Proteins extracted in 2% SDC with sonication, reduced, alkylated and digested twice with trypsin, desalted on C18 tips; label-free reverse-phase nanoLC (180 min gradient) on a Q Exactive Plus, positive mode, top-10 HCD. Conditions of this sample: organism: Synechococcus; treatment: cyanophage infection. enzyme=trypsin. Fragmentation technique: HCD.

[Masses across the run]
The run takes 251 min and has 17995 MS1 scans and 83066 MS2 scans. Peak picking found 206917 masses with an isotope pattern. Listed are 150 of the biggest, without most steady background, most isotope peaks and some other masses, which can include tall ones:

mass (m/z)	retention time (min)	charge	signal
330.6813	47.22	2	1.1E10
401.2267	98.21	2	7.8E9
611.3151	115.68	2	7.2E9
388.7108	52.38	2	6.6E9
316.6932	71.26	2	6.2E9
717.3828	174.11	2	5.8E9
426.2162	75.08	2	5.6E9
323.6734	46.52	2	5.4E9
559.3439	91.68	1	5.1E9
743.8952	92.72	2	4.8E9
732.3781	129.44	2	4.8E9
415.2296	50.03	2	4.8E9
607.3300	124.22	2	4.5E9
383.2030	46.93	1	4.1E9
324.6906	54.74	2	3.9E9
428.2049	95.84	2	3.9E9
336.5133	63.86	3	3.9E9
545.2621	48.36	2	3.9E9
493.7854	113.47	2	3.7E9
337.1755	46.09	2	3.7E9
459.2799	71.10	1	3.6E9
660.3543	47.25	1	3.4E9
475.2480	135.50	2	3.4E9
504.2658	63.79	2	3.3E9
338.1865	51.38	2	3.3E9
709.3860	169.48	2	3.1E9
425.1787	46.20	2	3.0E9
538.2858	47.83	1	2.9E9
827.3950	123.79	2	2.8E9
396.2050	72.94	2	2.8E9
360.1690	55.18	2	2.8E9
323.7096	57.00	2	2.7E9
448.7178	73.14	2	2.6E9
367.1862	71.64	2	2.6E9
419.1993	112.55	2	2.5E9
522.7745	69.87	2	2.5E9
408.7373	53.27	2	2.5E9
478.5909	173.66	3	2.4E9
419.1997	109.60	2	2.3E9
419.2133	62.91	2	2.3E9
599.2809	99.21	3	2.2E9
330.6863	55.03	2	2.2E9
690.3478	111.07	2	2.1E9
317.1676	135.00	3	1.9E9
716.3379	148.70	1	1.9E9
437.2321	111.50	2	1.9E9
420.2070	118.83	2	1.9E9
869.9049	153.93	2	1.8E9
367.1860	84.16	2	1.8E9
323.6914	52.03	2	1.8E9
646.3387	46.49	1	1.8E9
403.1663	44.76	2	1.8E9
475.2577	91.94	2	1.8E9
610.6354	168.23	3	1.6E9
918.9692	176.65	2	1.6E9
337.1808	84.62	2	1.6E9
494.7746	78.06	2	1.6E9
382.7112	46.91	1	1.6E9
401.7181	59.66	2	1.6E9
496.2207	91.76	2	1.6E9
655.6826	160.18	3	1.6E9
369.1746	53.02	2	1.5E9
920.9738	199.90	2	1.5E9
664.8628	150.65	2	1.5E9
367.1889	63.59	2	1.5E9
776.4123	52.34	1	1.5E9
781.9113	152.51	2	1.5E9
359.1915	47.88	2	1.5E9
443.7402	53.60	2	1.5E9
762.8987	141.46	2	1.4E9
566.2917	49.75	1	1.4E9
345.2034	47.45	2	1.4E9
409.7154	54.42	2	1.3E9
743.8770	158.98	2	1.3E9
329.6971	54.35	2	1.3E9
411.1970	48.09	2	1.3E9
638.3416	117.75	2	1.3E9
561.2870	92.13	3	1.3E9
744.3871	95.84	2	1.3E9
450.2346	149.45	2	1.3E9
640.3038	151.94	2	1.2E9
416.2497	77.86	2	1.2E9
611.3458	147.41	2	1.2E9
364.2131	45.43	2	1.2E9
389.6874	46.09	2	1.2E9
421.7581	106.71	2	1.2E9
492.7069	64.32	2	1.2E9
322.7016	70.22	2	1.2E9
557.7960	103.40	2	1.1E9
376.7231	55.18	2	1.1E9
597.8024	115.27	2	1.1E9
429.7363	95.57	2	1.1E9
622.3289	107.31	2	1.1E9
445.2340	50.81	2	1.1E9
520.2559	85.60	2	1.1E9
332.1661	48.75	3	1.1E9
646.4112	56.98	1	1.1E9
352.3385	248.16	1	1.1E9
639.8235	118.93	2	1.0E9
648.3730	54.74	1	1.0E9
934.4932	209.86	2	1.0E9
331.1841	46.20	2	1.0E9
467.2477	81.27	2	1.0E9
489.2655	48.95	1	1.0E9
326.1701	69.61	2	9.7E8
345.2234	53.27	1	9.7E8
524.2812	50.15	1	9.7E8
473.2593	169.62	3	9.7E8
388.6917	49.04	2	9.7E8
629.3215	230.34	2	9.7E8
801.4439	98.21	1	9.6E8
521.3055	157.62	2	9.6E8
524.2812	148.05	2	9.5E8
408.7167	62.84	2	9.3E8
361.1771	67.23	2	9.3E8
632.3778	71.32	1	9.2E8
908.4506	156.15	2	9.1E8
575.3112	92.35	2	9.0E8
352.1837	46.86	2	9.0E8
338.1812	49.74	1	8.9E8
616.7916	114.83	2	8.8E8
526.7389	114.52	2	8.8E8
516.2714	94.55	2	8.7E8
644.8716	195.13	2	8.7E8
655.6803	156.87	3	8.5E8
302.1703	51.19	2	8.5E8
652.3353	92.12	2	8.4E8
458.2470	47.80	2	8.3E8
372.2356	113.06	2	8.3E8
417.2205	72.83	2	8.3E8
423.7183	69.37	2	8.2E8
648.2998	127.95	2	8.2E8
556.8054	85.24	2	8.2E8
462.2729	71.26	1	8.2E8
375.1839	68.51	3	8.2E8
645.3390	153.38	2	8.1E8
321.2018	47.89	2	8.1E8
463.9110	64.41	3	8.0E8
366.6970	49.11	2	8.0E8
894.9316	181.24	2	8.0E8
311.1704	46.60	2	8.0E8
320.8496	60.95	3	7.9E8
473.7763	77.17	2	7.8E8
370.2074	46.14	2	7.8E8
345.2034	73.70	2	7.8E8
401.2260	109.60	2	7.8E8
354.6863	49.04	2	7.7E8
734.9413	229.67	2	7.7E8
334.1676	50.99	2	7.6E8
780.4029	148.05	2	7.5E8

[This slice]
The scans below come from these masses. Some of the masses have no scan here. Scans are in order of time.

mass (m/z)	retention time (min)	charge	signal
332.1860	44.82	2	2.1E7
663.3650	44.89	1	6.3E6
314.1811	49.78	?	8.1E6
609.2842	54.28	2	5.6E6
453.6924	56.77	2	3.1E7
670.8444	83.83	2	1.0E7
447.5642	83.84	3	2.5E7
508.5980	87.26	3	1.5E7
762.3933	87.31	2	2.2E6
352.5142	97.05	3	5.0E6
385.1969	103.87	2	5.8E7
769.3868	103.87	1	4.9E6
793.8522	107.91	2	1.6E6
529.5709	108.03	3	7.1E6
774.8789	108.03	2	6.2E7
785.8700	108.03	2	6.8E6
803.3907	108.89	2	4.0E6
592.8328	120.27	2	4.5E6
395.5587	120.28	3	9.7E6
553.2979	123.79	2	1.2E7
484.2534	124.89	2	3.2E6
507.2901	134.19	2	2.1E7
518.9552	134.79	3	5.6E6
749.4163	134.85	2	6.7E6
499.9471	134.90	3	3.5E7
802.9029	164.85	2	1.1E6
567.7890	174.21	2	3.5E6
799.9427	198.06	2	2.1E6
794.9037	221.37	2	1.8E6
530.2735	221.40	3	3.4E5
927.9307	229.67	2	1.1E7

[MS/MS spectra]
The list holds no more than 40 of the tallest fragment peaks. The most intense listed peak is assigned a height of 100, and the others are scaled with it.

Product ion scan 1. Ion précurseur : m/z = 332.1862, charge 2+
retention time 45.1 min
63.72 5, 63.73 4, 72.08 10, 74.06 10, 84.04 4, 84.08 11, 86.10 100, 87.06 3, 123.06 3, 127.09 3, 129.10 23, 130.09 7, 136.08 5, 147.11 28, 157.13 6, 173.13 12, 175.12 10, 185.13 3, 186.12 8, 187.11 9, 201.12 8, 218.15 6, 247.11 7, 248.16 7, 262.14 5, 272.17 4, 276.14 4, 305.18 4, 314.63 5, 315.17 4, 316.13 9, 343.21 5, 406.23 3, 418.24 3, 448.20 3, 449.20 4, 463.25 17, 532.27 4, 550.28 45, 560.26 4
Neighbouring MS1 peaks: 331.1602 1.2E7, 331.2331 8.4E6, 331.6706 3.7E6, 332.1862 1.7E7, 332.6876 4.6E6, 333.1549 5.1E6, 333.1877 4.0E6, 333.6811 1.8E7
Best match: LSGTGTK (confidence 99%)
Identified fragments:
imm L/I	86.10
y6	550.28
y1	147.11
y1-18	129.10
y5	463.25
a2	173.13
imm K-17	84.08
imm T	74.06
b2	201.12
y2	248.16
y1-17	130.09
y6-18	532.27
y3	305.18
y4	406.23

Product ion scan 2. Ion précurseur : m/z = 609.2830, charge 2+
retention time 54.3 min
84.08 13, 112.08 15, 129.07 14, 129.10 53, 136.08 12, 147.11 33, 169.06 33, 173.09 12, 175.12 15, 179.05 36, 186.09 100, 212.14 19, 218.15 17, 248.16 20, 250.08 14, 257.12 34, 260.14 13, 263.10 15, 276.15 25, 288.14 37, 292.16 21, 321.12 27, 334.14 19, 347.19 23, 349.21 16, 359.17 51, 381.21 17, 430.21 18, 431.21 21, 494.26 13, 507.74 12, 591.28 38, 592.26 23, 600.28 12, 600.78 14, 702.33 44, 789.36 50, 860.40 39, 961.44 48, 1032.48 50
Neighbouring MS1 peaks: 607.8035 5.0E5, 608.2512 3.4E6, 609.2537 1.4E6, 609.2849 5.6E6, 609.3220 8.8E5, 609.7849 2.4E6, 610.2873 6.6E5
Best match: GQATASPEEAEK (confidence 99%)
Identified fragments:
b2	186.09
y1-18	129.10
y10	1032.48
y7	789.36
y9	961.44
y6	702.33
y8	860.40
b3	257.12
b2-17	169.06
y1	147.11
y2	276.15
y3	347.19
prec-18(2+)+i	600.78
imm K-17	84.08
y10-18(2+)	507.74
AT internal	173.09
prec-18(2+)	600.28

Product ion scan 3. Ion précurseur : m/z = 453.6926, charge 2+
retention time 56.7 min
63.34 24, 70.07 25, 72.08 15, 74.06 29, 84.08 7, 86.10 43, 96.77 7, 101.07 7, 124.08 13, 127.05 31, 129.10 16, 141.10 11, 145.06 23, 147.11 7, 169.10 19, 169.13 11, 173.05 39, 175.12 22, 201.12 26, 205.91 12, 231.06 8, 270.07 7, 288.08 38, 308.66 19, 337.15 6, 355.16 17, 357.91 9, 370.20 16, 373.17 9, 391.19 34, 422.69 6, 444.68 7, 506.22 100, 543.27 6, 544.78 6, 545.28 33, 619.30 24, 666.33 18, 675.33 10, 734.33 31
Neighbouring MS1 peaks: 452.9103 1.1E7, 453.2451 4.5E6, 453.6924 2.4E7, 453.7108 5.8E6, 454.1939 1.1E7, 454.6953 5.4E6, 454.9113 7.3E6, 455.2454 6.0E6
Best match: GDDIDTDR (confidence 99%)
Identified fragments:
y4	506.22
imm L/I	86.10
b2	173.05
b3	288.08
y3	391.19
y6	734.33
imm T	74.06
y5	619.30
a2	145.06
y1	175.12
DD internal	231.06
b3-18	270.07
prec-18(2+)	444.68

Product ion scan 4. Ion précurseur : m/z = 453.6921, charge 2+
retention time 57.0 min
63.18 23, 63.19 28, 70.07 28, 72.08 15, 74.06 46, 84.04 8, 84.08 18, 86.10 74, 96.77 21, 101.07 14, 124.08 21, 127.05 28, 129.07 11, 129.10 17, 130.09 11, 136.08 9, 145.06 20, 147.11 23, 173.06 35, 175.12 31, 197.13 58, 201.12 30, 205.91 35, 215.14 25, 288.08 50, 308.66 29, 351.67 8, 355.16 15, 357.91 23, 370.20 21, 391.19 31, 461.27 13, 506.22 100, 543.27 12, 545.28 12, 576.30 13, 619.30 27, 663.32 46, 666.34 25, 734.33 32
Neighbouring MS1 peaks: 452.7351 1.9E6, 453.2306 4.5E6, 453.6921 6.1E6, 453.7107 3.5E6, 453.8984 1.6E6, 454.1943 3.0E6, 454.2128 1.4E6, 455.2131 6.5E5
The same precursor as scan 3 and at about the same time. The peaks in common include that scan's b2, b3, y1, y3, y4, y5 and y6.
Best match: GDDIDTDR (confidence 99%)
Identified fragments:
y4	506.22
imm L/I	86.10
b3	288.08
imm T	74.06
b2	173.06
y6	734.33
y3	391.19
y1	175.12
y5	619.30
a2	145.06

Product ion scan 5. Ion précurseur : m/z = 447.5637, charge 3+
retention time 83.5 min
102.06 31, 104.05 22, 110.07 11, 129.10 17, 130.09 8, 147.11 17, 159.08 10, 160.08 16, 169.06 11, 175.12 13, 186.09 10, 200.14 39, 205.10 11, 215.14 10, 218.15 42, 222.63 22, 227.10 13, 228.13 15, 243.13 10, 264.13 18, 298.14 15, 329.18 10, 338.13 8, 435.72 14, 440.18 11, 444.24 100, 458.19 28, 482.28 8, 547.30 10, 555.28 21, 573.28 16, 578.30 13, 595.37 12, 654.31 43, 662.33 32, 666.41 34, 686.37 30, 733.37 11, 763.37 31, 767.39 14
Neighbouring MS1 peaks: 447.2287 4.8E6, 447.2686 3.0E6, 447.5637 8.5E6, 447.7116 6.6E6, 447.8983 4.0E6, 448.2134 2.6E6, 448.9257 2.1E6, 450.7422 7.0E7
Best match: GQSVVHSAAELDK (confidence 90%)
Identified fragments:
imm E	102.06
y1-18	129.10
y1	147.11
y8(2+)	435.72
y11(2+)	578.30
b2-17	169.06
imm H	110.07
y7	733.37
b2	186.09
y1-17	130.09

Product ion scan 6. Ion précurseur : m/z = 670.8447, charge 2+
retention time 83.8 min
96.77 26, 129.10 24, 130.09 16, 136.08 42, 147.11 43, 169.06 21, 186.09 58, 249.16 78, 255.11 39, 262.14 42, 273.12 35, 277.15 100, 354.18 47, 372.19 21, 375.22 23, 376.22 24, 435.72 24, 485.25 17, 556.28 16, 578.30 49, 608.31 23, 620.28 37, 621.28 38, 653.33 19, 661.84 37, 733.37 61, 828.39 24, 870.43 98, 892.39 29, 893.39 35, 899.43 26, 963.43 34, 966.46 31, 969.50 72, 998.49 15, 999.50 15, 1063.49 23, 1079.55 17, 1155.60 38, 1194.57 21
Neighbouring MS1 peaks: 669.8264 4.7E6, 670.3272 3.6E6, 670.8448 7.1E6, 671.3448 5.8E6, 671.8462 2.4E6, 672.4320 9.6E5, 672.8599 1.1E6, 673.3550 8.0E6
Same neutral mass as scan 5, at another charge and at about the same time. The peaks in common include scan 5's b2, y1, y7, y8(2+) and y11(2+).
Best match: GQSVVHSAAELDK (confidence 99%)
Identified fragments:
y8	870.43
y9	969.50
y7	733.37
b2	186.09
y11(2+)	578.30
b4-18	354.18
y1	147.11
y2	262.14
b3-18	255.11
y11	1155.60
prec-18(2+)	661.84
b3	273.12
b10	966.46
y1-18	129.10
y8(2+)	435.72
b6	608.31
y3	375.22
b12	1194.57
b2-17	169.06
b4	372.19
y9(2+)	485.25
b11	1079.55
y1-17	130.09
Probable co-eluting peptide: LYVAGNTPNSM(ox)R (2+), giving b2 277.15, b3 376.22, y5 620.28, y8 892.39, y9 963.43

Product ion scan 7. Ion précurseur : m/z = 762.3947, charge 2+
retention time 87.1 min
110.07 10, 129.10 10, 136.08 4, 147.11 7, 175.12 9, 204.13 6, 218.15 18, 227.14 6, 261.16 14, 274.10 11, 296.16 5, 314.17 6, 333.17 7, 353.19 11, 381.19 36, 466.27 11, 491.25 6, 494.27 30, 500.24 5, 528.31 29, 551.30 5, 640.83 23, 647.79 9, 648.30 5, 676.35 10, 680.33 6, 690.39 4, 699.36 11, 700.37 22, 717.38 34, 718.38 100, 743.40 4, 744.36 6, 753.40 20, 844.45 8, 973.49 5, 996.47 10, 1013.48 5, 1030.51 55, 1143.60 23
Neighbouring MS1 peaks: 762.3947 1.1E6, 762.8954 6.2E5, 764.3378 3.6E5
Best match: ATAHIGETNTPGLGGK (confidence 99%)
Identified fragments:
y11	1030.51
b4	381.19
b5	494.27
y6	528.31
y12	1143.60
y13(2+)	640.83
y3	261.16
a4	353.19
a5	466.27
b10	996.47
y1-18	129.10
imm H	110.07
y14(2+)	676.35
y9	844.45
y1	147.11
y2	204.13
b7	680.33
y10	973.49
b6	551.30
y11-17	1013.48
y8	743.40

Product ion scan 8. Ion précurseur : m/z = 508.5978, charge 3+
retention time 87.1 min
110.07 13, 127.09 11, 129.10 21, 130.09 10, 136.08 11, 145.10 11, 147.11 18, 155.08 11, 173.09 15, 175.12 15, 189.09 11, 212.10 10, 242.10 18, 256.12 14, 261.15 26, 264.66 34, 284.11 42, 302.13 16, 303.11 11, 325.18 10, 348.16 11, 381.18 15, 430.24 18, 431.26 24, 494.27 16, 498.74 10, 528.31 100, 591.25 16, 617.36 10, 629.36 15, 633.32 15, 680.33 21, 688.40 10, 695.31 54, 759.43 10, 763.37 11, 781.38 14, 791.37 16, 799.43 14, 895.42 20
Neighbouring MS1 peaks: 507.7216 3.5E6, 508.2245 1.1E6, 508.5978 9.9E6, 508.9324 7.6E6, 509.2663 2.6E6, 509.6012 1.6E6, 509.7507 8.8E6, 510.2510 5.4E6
The same neutral mass as scan 7, at another charge and at about the same time. Recurring here: scan 7's b4, b5, b7, y1, y3 and y6.
Best match: ATAHIGETNTPGLGGK (confidence 99%)
Identified fragments:
y6	528.31
y6(2+)	264.66
y3	261.15
y5	431.26
y1-18	129.10
b7	680.33
b9	895.42
y1	147.11
b5	494.27
b2	173.09
y7	629.36
b4	381.18
b8	781.38
imm H	110.07
b2-18	155.08
b8-18	763.37
a2	145.10
y1-17	130.09
b10(2+)	498.74
PGLG internal	325.18

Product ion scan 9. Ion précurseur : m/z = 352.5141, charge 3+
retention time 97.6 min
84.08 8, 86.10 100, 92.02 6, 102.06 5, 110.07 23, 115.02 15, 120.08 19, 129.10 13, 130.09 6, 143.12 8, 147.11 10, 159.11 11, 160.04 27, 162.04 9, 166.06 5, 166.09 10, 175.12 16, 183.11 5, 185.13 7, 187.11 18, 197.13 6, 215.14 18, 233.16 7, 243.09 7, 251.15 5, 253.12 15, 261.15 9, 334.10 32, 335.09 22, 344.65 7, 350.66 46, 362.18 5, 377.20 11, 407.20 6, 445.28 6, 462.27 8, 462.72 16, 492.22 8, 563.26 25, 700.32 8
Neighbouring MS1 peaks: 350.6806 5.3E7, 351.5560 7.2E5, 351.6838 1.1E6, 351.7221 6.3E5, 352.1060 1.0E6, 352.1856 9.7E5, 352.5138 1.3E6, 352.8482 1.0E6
Best match: LEIHADAMR (confidence 99%)
Identified fragments:
imm L/I	86.10
y6(2+)	350.66
y5	563.26
imm H	110.07
a2	215.14
y1	175.12
y8-18(2+)	462.72
y3	377.20
y4	492.22
y6	700.32
y7(2+)	407.20
IH internal	251.15
imm E	102.06

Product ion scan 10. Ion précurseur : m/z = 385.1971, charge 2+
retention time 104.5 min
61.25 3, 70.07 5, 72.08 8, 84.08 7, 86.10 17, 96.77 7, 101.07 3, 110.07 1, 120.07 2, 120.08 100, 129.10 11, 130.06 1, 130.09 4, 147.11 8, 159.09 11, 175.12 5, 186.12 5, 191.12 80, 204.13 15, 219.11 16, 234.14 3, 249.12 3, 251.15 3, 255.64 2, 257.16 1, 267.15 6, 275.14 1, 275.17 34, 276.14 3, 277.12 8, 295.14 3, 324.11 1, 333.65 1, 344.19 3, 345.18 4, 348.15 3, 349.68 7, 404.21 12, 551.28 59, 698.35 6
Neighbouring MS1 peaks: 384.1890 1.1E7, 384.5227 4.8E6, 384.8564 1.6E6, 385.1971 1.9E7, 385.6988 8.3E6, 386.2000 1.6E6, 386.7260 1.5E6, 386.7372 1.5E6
Best match: AFFEAGK (confidence 99%)
Identified fragments:
imm F	120.08
a2	191.12
y5	551.28
y3	275.17
b2	219.11
y2	204.13
y4	404.21
y1-18	129.10
y1	147.11
FE internal	277.12
imm K-17	84.08
y6(2+)	349.68
y6	698.35
FF-28 internal	267.15
y2-18	186.12
y1-17	130.09
FF internal	295.14
FE-28 internal	249.12
FEA internal	348.15
y5(2+)	276.14
y3-18	257.16

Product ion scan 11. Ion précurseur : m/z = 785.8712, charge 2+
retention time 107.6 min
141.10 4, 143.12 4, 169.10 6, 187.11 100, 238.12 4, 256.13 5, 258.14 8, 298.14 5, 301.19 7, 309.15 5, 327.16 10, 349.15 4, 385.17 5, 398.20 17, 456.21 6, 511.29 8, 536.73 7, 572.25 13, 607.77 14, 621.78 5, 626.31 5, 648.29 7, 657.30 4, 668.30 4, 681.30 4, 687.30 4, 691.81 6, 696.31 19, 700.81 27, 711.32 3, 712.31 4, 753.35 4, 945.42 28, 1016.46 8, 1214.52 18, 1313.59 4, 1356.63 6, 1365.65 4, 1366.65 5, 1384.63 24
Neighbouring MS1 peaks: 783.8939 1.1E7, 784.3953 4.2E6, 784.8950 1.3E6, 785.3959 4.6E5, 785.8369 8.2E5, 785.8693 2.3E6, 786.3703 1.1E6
Best match: VAPGTEAPAEPEAAAPA and a sodium ion in place of a proton (+21.982 Da), position not fixed by the fragments (confidence 40%); alternatively another sequence or form (confidence 60%)
Identified fragments:
y2	187.11
b10	945.42
b15	1384.63
APGT internal	327.16
y3	258.14
y11	1016.46
PGTEA internal	456.21
y2-18	169.10
a15	1356.63
PGT internal	256.13
EAP internal	298.14
b7	626.31
PGTE internal	385.17
b14	1313.59
a2	143.12
PGT-18 internal	238.12

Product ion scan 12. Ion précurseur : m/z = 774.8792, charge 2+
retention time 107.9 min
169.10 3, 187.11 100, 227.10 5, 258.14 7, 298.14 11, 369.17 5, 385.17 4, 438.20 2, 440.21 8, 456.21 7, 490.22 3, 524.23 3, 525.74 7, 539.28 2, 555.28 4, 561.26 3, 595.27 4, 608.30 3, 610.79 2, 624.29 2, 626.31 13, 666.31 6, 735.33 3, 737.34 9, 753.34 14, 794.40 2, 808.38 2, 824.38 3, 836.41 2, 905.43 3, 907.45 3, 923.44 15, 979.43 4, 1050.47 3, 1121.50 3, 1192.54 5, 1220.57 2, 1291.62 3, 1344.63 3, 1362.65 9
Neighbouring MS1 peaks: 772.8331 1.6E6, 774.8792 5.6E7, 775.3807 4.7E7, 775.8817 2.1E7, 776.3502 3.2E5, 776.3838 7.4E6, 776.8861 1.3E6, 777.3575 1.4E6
Best match: VAPGTEAPAEPEAAAPA (confidence 90%)
Identified fragments:
y2	187.11
b10	923.44
b7	626.31
EAP internal	298.14
y8-18	737.34
b15	1362.65
PEAAA internal	440.21
PGTEA internal	456.21
y3	258.14
EAPA internal	369.17
EP internal	227.10
PAEPEA internal	595.27
b6	555.28
PGTE internal	385.17
b10-18	905.43
y2-18	169.10
b14	1291.62
b7-18	608.30
b15-18	1344.63
PAEPE internal	524.23
b13	1220.57
y9-18	808.38
b9	794.40

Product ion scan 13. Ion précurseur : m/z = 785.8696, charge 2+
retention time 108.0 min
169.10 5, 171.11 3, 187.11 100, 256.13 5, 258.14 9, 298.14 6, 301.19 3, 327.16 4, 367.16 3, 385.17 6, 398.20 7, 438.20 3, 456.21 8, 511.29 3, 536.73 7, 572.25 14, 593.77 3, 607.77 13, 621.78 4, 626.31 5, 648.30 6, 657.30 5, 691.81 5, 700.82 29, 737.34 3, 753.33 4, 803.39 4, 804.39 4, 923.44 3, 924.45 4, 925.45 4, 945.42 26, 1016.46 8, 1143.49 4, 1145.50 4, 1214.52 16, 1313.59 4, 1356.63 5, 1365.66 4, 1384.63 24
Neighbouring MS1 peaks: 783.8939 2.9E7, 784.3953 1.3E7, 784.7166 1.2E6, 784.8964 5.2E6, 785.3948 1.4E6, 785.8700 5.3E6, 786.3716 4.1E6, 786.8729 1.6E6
Best match: no peptide assigned

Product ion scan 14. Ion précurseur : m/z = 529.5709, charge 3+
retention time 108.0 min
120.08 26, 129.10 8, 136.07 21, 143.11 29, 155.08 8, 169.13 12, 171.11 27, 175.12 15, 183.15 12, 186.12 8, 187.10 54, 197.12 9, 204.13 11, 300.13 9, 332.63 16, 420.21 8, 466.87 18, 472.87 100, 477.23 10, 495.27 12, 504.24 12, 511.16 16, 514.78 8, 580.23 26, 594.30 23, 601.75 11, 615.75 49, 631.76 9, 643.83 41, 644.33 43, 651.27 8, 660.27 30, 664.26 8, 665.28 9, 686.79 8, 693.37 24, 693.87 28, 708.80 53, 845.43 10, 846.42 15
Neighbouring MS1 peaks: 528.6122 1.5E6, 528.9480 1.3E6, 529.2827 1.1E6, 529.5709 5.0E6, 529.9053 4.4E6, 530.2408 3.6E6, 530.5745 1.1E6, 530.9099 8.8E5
Best match: VAPGTEAPAEPEAAAPA and a potassium ion in place of a proton (+37.956 Da), position not fixed by the fragments (confidence 40%); alternatively another sequence or form (confidence 60%)
Identified fragments:
y7	664.26

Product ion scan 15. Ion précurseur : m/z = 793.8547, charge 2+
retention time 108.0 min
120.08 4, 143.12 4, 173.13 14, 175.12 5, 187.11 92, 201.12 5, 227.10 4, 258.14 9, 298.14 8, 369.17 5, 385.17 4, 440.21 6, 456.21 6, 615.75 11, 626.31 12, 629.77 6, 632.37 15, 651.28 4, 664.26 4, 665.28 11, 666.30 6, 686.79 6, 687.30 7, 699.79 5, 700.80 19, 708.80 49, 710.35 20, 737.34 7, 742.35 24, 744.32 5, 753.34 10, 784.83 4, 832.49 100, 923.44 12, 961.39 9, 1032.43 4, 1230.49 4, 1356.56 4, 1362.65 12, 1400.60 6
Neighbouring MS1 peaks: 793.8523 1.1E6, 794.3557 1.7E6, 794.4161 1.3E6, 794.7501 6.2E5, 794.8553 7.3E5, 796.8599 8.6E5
Best match: VAPGTEAPAEPEAAAPA with a calcium ion in place of two protons (+37.947 Da); the site is not settled (confidence 40%); alternatively another sequence or form (confidence 60%)
Identified fragments:
y2	187.11
b10	923.44
b7	626.31
y10	961.39
y3	258.14
EAP internal	298.14
b15	1400.60
PGTEA internal	456.21
EAPA internal	369.17
y11	1032.43
y7	664.26
a2	143.12
PGTE internal	385.17

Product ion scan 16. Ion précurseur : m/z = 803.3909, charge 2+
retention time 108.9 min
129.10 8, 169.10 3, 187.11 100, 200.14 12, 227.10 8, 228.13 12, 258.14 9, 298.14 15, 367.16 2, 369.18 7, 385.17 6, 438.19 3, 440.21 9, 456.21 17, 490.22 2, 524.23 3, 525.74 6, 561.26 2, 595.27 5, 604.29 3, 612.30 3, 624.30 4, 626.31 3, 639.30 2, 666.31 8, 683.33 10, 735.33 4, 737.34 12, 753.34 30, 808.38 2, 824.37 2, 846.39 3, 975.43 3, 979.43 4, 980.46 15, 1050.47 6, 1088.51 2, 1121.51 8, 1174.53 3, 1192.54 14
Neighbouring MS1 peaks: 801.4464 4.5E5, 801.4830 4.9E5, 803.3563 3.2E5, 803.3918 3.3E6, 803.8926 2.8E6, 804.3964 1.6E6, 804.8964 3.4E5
Best match: (cam)-VAPGTEAPAEPEAAAPA (confidence 35%); alternatively another sequence or form (confidence 65%)
Identified fragments:
y2	187.11
PGTEA internal	456.21
b10	980.46
EAP internal	298.14
b2	228.13
y8-18	737.34
a2	200.14
b7	683.33
PEAAA internal	440.21
y3	258.14
EP internal	227.10
a1	129.10
EAPA internal	369.18
PGTE internal	385.17
PAEPEA internal	595.27
b6	612.30
y2-18	169.10
y7	626.31
PAEPE internal	524.23
y9-18	808.38

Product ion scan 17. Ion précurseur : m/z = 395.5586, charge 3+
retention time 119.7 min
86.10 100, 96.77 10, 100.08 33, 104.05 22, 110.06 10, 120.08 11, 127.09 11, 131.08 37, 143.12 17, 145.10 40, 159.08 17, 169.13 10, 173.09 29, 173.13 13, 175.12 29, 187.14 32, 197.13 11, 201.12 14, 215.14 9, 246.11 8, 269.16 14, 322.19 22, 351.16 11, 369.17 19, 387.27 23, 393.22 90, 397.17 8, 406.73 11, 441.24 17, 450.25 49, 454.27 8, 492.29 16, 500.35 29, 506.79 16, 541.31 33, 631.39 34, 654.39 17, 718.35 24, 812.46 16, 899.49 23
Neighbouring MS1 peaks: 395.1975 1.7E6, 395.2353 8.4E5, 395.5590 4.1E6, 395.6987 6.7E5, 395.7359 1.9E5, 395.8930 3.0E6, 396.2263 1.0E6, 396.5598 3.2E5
Best match: ATLSGTISK(cam)HL (confidence 90%)
Identified fragments:
imm L/I	86.10
y8(2+)	450.25
a2	145.10
y4	541.31
b2	173.09
y8	899.49
y5	654.39
y8-18(2+)	441.24
y7	812.46
y9(2+)	506.79
y2	269.16
y7(2+)	406.73
y3	454.27
SGT internal	246.11

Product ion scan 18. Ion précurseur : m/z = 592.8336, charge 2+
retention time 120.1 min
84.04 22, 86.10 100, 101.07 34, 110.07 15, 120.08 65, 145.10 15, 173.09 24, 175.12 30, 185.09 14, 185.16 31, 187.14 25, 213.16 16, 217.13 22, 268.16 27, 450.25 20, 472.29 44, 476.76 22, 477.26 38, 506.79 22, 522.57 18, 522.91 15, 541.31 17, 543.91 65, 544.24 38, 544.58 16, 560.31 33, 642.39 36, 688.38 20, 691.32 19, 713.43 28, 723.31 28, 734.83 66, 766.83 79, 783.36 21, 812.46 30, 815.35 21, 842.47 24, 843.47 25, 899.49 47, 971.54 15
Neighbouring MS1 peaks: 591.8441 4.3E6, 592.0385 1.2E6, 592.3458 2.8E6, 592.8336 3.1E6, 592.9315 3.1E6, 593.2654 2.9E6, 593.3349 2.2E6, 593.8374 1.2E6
Best match: ATLSGTISKH(cam)L (confidence 20%); alternatively ATLSGTISK(cam)HL (confidence 15%); alternatively another sequence or form (confidence 65%)
Identified fragments (first sequence):
imm L/I	86.10
y8	899.49
y7	812.46
b3-18	268.16
b2	173.09
y9(2+)	506.79
y8(2+)	450.25
y4	541.31
a2	145.10
imm H	110.07

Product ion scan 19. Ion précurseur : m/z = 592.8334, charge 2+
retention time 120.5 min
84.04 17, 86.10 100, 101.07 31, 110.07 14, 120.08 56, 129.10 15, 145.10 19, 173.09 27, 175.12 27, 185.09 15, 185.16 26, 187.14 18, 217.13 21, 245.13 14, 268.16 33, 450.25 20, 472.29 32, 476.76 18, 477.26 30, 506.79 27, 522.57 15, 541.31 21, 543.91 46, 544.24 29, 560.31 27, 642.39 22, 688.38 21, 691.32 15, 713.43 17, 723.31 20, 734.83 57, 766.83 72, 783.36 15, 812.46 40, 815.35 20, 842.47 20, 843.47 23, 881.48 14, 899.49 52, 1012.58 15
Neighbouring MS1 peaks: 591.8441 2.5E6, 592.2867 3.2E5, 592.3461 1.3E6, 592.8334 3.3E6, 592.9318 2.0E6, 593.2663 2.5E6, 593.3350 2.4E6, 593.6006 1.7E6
Best match: ATLSGTISKH(cam)L (confidence 20%); alternatively ATLSGTISK(cam)HL (confidence 15%); alternatively another sequence or form (confidence 65%)
Identified fragments (first sequence):
imm L/I	86.10
y8	899.49
y7	812.46
b3-18	268.16
y9(2+)	506.79
b2	173.09
y4	541.31
y8(2+)	450.25
a2	145.10
y9	1012.58
imm H	110.07
y8-18	881.48

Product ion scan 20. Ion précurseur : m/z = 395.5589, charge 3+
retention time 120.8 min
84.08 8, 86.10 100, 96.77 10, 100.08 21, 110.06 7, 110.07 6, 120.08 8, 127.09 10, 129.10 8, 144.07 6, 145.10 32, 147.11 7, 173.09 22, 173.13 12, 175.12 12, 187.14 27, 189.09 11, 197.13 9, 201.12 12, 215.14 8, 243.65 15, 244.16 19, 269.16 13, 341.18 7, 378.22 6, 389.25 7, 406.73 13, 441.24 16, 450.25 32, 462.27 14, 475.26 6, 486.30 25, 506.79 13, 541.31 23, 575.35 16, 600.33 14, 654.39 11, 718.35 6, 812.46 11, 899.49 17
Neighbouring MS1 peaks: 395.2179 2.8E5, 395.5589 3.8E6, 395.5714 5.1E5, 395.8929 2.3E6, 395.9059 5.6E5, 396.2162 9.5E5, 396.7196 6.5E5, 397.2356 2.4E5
The same precursor as scan 17. Shared peaks include scan 17's y2, y4, y5, y7, y7(2+), y8, y8(2+) and y9(2+).
Best match: ATLSGTISK(cam)HL (confidence 70%); alternatively another sequence or form (confidence 30%)
Identified fragments:
imm L/I	86.10
y8(2+)	450.25
a2	145.10
TL-28 internal	187.14
y4	541.31
b2	173.09
y8	899.49
y8-18(2+)	441.24
y2	269.16
y9(2+)	506.79
y7(2+)	406.73
LS-28 internal	173.13
LS internal	201.12
y7	812.46
y5	654.39
TL-18 internal	197.13
TL internal	215.14
y6(2+)	378.22
imm H	110.07

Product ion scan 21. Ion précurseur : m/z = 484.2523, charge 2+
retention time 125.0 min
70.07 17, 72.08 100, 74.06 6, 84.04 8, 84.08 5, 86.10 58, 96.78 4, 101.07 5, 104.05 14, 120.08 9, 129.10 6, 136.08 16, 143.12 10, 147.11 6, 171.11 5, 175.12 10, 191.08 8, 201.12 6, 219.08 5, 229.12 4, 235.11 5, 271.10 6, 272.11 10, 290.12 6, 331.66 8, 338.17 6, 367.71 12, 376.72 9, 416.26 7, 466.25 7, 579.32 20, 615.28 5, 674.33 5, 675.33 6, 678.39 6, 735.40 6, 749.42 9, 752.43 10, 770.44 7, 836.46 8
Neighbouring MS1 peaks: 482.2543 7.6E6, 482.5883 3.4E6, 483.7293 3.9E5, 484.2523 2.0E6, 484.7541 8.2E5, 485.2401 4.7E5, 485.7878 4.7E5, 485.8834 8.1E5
Best match: MSAVYALGR (confidence 99%)
Identified fragments:
imm V	72.08
imm L/I	86.10
y5	579.32
imm Y	136.08
imm M	104.05
y1	175.12
AV-28 internal	143.12
b3-18	272.11
y7	749.42
y8	836.46
a2	191.08
y4	416.26
b3	290.12
y6	678.39
b2	219.08
YA internal	235.11
AV internal	171.11

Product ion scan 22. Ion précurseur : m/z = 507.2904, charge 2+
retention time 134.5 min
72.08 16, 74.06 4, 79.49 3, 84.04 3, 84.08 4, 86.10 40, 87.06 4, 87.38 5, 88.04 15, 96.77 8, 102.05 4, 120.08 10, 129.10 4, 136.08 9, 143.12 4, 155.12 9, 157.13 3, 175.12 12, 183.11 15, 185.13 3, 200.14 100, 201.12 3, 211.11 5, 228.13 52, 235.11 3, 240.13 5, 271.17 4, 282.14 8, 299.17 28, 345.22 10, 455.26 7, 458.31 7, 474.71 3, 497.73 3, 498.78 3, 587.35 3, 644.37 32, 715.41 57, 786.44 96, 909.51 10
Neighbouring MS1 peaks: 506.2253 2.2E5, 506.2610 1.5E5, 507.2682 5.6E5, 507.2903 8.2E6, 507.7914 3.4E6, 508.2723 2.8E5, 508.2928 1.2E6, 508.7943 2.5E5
Best match: NLAAGELGLR (confidence 99%)
Identified fragments:
a2	200.14
y8	786.44
y7	715.41
b2	228.13
imm L/I	86.10
y6	644.37
b3	299.17
y1	175.12
y3	345.22
b3-17	282.14
y4	458.31
b2-17	211.11
imm E	102.05
a3	271.17
a1	87.06
imm E-18	84.04
LA-28 internal	157.13
LA internal	185.13
y5	587.35
prec-17(2+)	498.78

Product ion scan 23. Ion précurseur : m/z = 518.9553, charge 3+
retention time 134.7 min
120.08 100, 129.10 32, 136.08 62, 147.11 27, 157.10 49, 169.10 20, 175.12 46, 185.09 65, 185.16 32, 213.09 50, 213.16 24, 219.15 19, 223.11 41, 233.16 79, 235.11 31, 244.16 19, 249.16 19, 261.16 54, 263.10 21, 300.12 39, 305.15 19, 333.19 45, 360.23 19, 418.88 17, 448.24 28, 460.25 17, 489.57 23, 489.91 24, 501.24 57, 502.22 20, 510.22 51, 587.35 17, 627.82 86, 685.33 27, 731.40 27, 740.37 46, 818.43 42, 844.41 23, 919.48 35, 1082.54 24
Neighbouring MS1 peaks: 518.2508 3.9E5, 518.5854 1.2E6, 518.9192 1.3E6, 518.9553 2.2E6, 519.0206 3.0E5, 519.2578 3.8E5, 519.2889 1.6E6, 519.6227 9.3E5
Best match: LFVLYTSGSTGK(cam)PK (confidence 70%); alternatively another sequence or form (confidence 30%)
Identified fragments:
imm F	120.08
a2	233.16
imm Y	136.08
b2	261.16
y8	818.43
y9	919.48
y1-18	129.10
y1	147.11
y7	731.40
y10	1082.54
y2	244.16
b3	360.23
y9(2+)	460.25
y5	587.35

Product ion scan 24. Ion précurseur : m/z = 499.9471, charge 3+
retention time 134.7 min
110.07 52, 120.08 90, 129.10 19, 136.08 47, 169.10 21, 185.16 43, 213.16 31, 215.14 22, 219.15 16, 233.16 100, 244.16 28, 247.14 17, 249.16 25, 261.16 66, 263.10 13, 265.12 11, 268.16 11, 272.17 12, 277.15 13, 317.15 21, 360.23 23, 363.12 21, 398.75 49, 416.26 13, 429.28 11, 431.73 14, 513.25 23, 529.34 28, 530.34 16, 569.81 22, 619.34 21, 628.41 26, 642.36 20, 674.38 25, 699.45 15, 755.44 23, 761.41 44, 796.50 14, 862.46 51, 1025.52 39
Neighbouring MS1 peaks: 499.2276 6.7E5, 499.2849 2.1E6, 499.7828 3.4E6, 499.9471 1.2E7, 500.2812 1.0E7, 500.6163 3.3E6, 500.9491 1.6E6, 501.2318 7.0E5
Best match: LFVLYTSGSTGKPK (confidence 99%)
Identified fragments:
a2	233.16
imm F	120.08
b2	261.16
y9	862.46
imm Y	136.08
y8	761.41
VL-28 internal	185.16
y10	1025.52
VL internal	213.16
y2	244.16
LY-28 internal	249.16
y7	674.38
b3	360.23
y11(2+)	569.81
y12(2+)	619.34
y1-18	129.10
FV internal	247.14
FV-28 internal	219.15
y9(2+)	431.73
LY internal	277.15
YT internal	265.12
y4	429.28

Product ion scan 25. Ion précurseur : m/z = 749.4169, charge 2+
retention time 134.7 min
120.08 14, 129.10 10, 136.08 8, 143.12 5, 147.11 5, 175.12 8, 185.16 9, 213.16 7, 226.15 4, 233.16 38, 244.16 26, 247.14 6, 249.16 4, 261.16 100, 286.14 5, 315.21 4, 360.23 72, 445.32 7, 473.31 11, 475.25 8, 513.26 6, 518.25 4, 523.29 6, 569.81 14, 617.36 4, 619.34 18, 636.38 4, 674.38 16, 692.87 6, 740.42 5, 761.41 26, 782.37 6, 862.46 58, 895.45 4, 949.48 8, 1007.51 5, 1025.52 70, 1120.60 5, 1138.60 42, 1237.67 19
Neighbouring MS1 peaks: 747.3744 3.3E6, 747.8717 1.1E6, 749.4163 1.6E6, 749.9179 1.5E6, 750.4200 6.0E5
Same neutral mass as scan 24, at another charge and at about the same time. Shared peaks include that scan's b3, y2, y7, y8, y9, y10, y11(2+) and y12(2+).
Best match: LFVLYTSGSTGKPK (confidence 99%)
Identified fragments:
b2	261.16
b3	360.23
y10	1025.52
y9	862.46
y11	1138.60
a2	233.16
y2	244.16
y8	761.41
y12	1237.67
y12(2+)	619.34
y7	674.38
imm F	120.08
y11(2+)	569.81
b4	473.31
y1-18	129.10
VL-28 internal	185.16
imm Y	136.08
a4	445.32
VL internal	213.16
FVLY internal	523.29
y10(2+)	513.26
FV internal	247.14
y13(2+)	692.87
y1	147.11
y10-18	1007.51
y11-18	1120.60
prec-18(2+)	740.42
y6	617.36
y2-18	226.15
b5	636.38

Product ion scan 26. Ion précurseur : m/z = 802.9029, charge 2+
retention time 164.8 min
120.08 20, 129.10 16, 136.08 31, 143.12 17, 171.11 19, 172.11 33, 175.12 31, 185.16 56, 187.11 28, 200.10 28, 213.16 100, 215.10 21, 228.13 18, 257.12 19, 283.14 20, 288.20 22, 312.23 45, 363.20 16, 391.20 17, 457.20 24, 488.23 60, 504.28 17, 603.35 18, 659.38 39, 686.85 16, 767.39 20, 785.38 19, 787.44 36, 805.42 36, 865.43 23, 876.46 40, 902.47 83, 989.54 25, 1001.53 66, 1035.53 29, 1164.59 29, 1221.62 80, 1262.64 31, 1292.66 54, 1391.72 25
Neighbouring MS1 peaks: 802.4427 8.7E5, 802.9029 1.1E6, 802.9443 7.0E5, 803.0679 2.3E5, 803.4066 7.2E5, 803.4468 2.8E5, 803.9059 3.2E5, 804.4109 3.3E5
Best match: DVQGSELAAM(ox)AEVLR (confidence 99%)
Identified fragments:
y8	876.46
y7	805.42
y1	175.12
y12	1262.64
a2	187.11
y9	989.54
y2	288.20
b2	215.10
y13-18(2+)	686.85

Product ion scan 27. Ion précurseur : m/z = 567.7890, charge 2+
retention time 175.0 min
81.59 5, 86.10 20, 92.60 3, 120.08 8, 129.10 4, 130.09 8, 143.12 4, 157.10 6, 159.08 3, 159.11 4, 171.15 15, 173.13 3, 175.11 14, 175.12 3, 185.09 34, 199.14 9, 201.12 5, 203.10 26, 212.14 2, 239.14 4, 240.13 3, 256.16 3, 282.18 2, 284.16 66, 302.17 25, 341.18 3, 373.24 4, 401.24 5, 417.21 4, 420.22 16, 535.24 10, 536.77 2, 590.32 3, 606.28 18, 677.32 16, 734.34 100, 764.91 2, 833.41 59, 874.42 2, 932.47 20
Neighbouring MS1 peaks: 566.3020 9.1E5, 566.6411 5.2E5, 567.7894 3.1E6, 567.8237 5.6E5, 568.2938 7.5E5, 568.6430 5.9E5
Best match: TTVVGAADSASR (confidence 99%)
Identified fragments:
y8	734.34
b3-18	284.16
y9	833.41
b2-18	185.09
b2	203.10
b3	302.17
y10	932.47
y6	606.28
y7	677.32
y4	420.22
VV-28 internal	171.15
a2	175.11
y5	535.24
VV internal	199.14
VG internal	157.10
TV internal	201.12
b4	401.24
a4	373.24
y9(2+)	417.21
VG-28 internal	129.10
VVG internal	256.16
y1	175.12
TV-28 internal	173.13
SA internal	159.08

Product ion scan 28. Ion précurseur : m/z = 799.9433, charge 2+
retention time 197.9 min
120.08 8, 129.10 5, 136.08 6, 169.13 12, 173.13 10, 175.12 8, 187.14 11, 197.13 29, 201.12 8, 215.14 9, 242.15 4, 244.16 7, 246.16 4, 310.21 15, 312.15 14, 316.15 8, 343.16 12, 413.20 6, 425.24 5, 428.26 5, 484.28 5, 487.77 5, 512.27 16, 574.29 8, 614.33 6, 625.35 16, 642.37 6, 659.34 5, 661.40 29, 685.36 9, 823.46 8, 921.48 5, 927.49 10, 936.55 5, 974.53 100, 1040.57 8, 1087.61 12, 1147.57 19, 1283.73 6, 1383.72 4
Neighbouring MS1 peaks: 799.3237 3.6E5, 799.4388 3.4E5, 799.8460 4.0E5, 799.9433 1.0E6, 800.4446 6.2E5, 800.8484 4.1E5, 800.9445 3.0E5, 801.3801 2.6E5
Best match: SLDPVIPTDPLIYR (confidence 99%)
Identified fragments:
y8	974.53
y5	661.40
PV internal	197.13
b5	512.27
b6	625.35
PVI internal	310.21
DPV internal	312.15
y9	1087.61
PV-28 internal	169.13
a2	173.13
y1	175.12
b2	201.12
b3	316.15
b4	413.20
imm Y	136.08
y11(2+)	642.37
y11	1283.73
y8(2+)	487.77
a5	484.28
LDPV internal	425.24

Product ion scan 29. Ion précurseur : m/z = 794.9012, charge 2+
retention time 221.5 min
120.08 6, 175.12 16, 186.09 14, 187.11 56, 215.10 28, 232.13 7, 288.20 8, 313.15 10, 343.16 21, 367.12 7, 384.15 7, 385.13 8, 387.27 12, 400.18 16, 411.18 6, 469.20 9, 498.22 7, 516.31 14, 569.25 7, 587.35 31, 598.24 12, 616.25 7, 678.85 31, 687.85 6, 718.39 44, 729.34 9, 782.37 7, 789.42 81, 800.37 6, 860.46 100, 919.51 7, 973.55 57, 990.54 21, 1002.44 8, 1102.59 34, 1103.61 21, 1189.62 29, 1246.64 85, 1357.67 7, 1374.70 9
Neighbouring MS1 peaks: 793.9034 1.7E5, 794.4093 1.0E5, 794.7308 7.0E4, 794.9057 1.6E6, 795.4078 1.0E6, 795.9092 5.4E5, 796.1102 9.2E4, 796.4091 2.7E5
Compared with scan 26, the neutral mass is about 16.00 Da lighter. Recurring here: scan 26's b2, y1 and y2. Shifted by that mass: that scan's y7 to 789.42, y8 to 860.46, y9 to 973.55, y12 to 1246.64.
Best match: DVQGSELAAMAEVLR (confidence 99%)
Identified fragments:
y8	860.46
y12	1246.64
y7	789.42
y9	973.55
a2	187.11
y6	718.39
y10	1102.59
y5	587.35
y13-18(2+)	678.85
y11	1189.62
b2	215.10
b3	343.16
y1	175.12
b4	400.18
QG internal	186.09
y4	516.31
y3	387.27
b6-18	598.24
b5-18	469.20
y13	1374.70
b7	729.34
y2	288.20
b6	616.25
y13-17	1357.67
b8	800.37
y13(2+)	687.85

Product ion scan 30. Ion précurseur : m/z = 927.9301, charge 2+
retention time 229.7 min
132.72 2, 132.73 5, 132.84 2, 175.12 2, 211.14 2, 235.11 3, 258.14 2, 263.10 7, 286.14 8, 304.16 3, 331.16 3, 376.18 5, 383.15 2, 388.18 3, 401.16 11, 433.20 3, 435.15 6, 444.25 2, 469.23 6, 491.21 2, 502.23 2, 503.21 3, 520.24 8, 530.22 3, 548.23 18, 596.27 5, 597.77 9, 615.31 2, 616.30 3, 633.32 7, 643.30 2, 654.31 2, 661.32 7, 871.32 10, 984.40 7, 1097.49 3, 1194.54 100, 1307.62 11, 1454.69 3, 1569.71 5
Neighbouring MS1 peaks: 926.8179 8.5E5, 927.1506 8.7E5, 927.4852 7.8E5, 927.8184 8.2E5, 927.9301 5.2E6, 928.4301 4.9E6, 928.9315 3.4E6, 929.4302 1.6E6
Best match: DGIDFLPLIC(cam)DYEER (confidence 99%)
Identified fragments:
y9	1194.54
b5	548.23
y10	1307.62
b4	401.16
y6	871.32
y9(2+)	597.77
a5	520.24
b3	286.14
y7	984.40
b6	661.32
a6	633.32
DF internal	263.10
y4	596.27
IDF internal	376.18
y12	1569.71
y11	1454.69
y3	433.20
b5-18	530.22
y8	1097.49
DF-28 internal	235.11
y2	304.16
a3	258.14
y1	175.12
b4-18	383.15
y10(2+)	654.31
b6-18	643.30
LP internal	211.14

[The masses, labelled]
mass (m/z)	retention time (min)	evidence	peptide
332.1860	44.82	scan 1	LSGTGTK
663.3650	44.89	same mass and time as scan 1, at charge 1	LSGTGTK
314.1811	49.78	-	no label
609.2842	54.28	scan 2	GQATASPEEAEK
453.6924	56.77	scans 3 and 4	GDDIDTDR
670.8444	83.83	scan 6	GQSVVHSAAELDK
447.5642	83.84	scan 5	GQSVVHSAAELDK
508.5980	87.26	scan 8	ATAHIGETNTPGLGGK
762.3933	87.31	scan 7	ATAHIGETNTPGLGGK
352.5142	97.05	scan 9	LEIHADAMR
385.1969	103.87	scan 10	AFFEAGK
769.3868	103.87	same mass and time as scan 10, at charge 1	AFFEAGK
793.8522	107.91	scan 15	VAPGTEAPAEPEAAAPA, carrying a calcium ion in place of two protons (+37.947 Da) at an undetermined site (only a guess)
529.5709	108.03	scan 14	VAPGTEAPAEPEAAAPA plus a potassium ion in place of a proton (+37.956 Da), site not determined (only a guess)
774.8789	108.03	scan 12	VAPGTEAPAEPEAAAPA
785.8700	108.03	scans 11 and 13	VAPGTEAPAEPEAAAPA and a sodium ion in place of a proton (+21.982 Da), position not fixed by the fragments (only a guess)
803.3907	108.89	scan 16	(cam)-VAPGTEAPAEPEAAAPA (only a guess)
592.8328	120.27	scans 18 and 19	ATLSGTISKH(cam)L (only a guess)
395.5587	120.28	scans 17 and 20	ATLSGTISK(cam)HL
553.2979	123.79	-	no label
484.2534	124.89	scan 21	MSAVYALGR
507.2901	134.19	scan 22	NLAAGELGLR
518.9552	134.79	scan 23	LFVLYTSGSTGK(cam)PK (uncertain)
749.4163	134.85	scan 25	LFVLYTSGSTGKPK
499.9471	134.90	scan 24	LFVLYTSGSTGKPK
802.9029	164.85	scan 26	DVQGSELAAM(ox)AEVLR
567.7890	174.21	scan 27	TTVVGAADSASR
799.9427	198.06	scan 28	SLDPVIPTDPLIYR
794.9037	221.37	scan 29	DVQGSELAAMAEVLR
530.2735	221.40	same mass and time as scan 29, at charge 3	DVQGSELAAMAEVLR
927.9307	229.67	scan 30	DGIDFLPLIC(cam)DYEER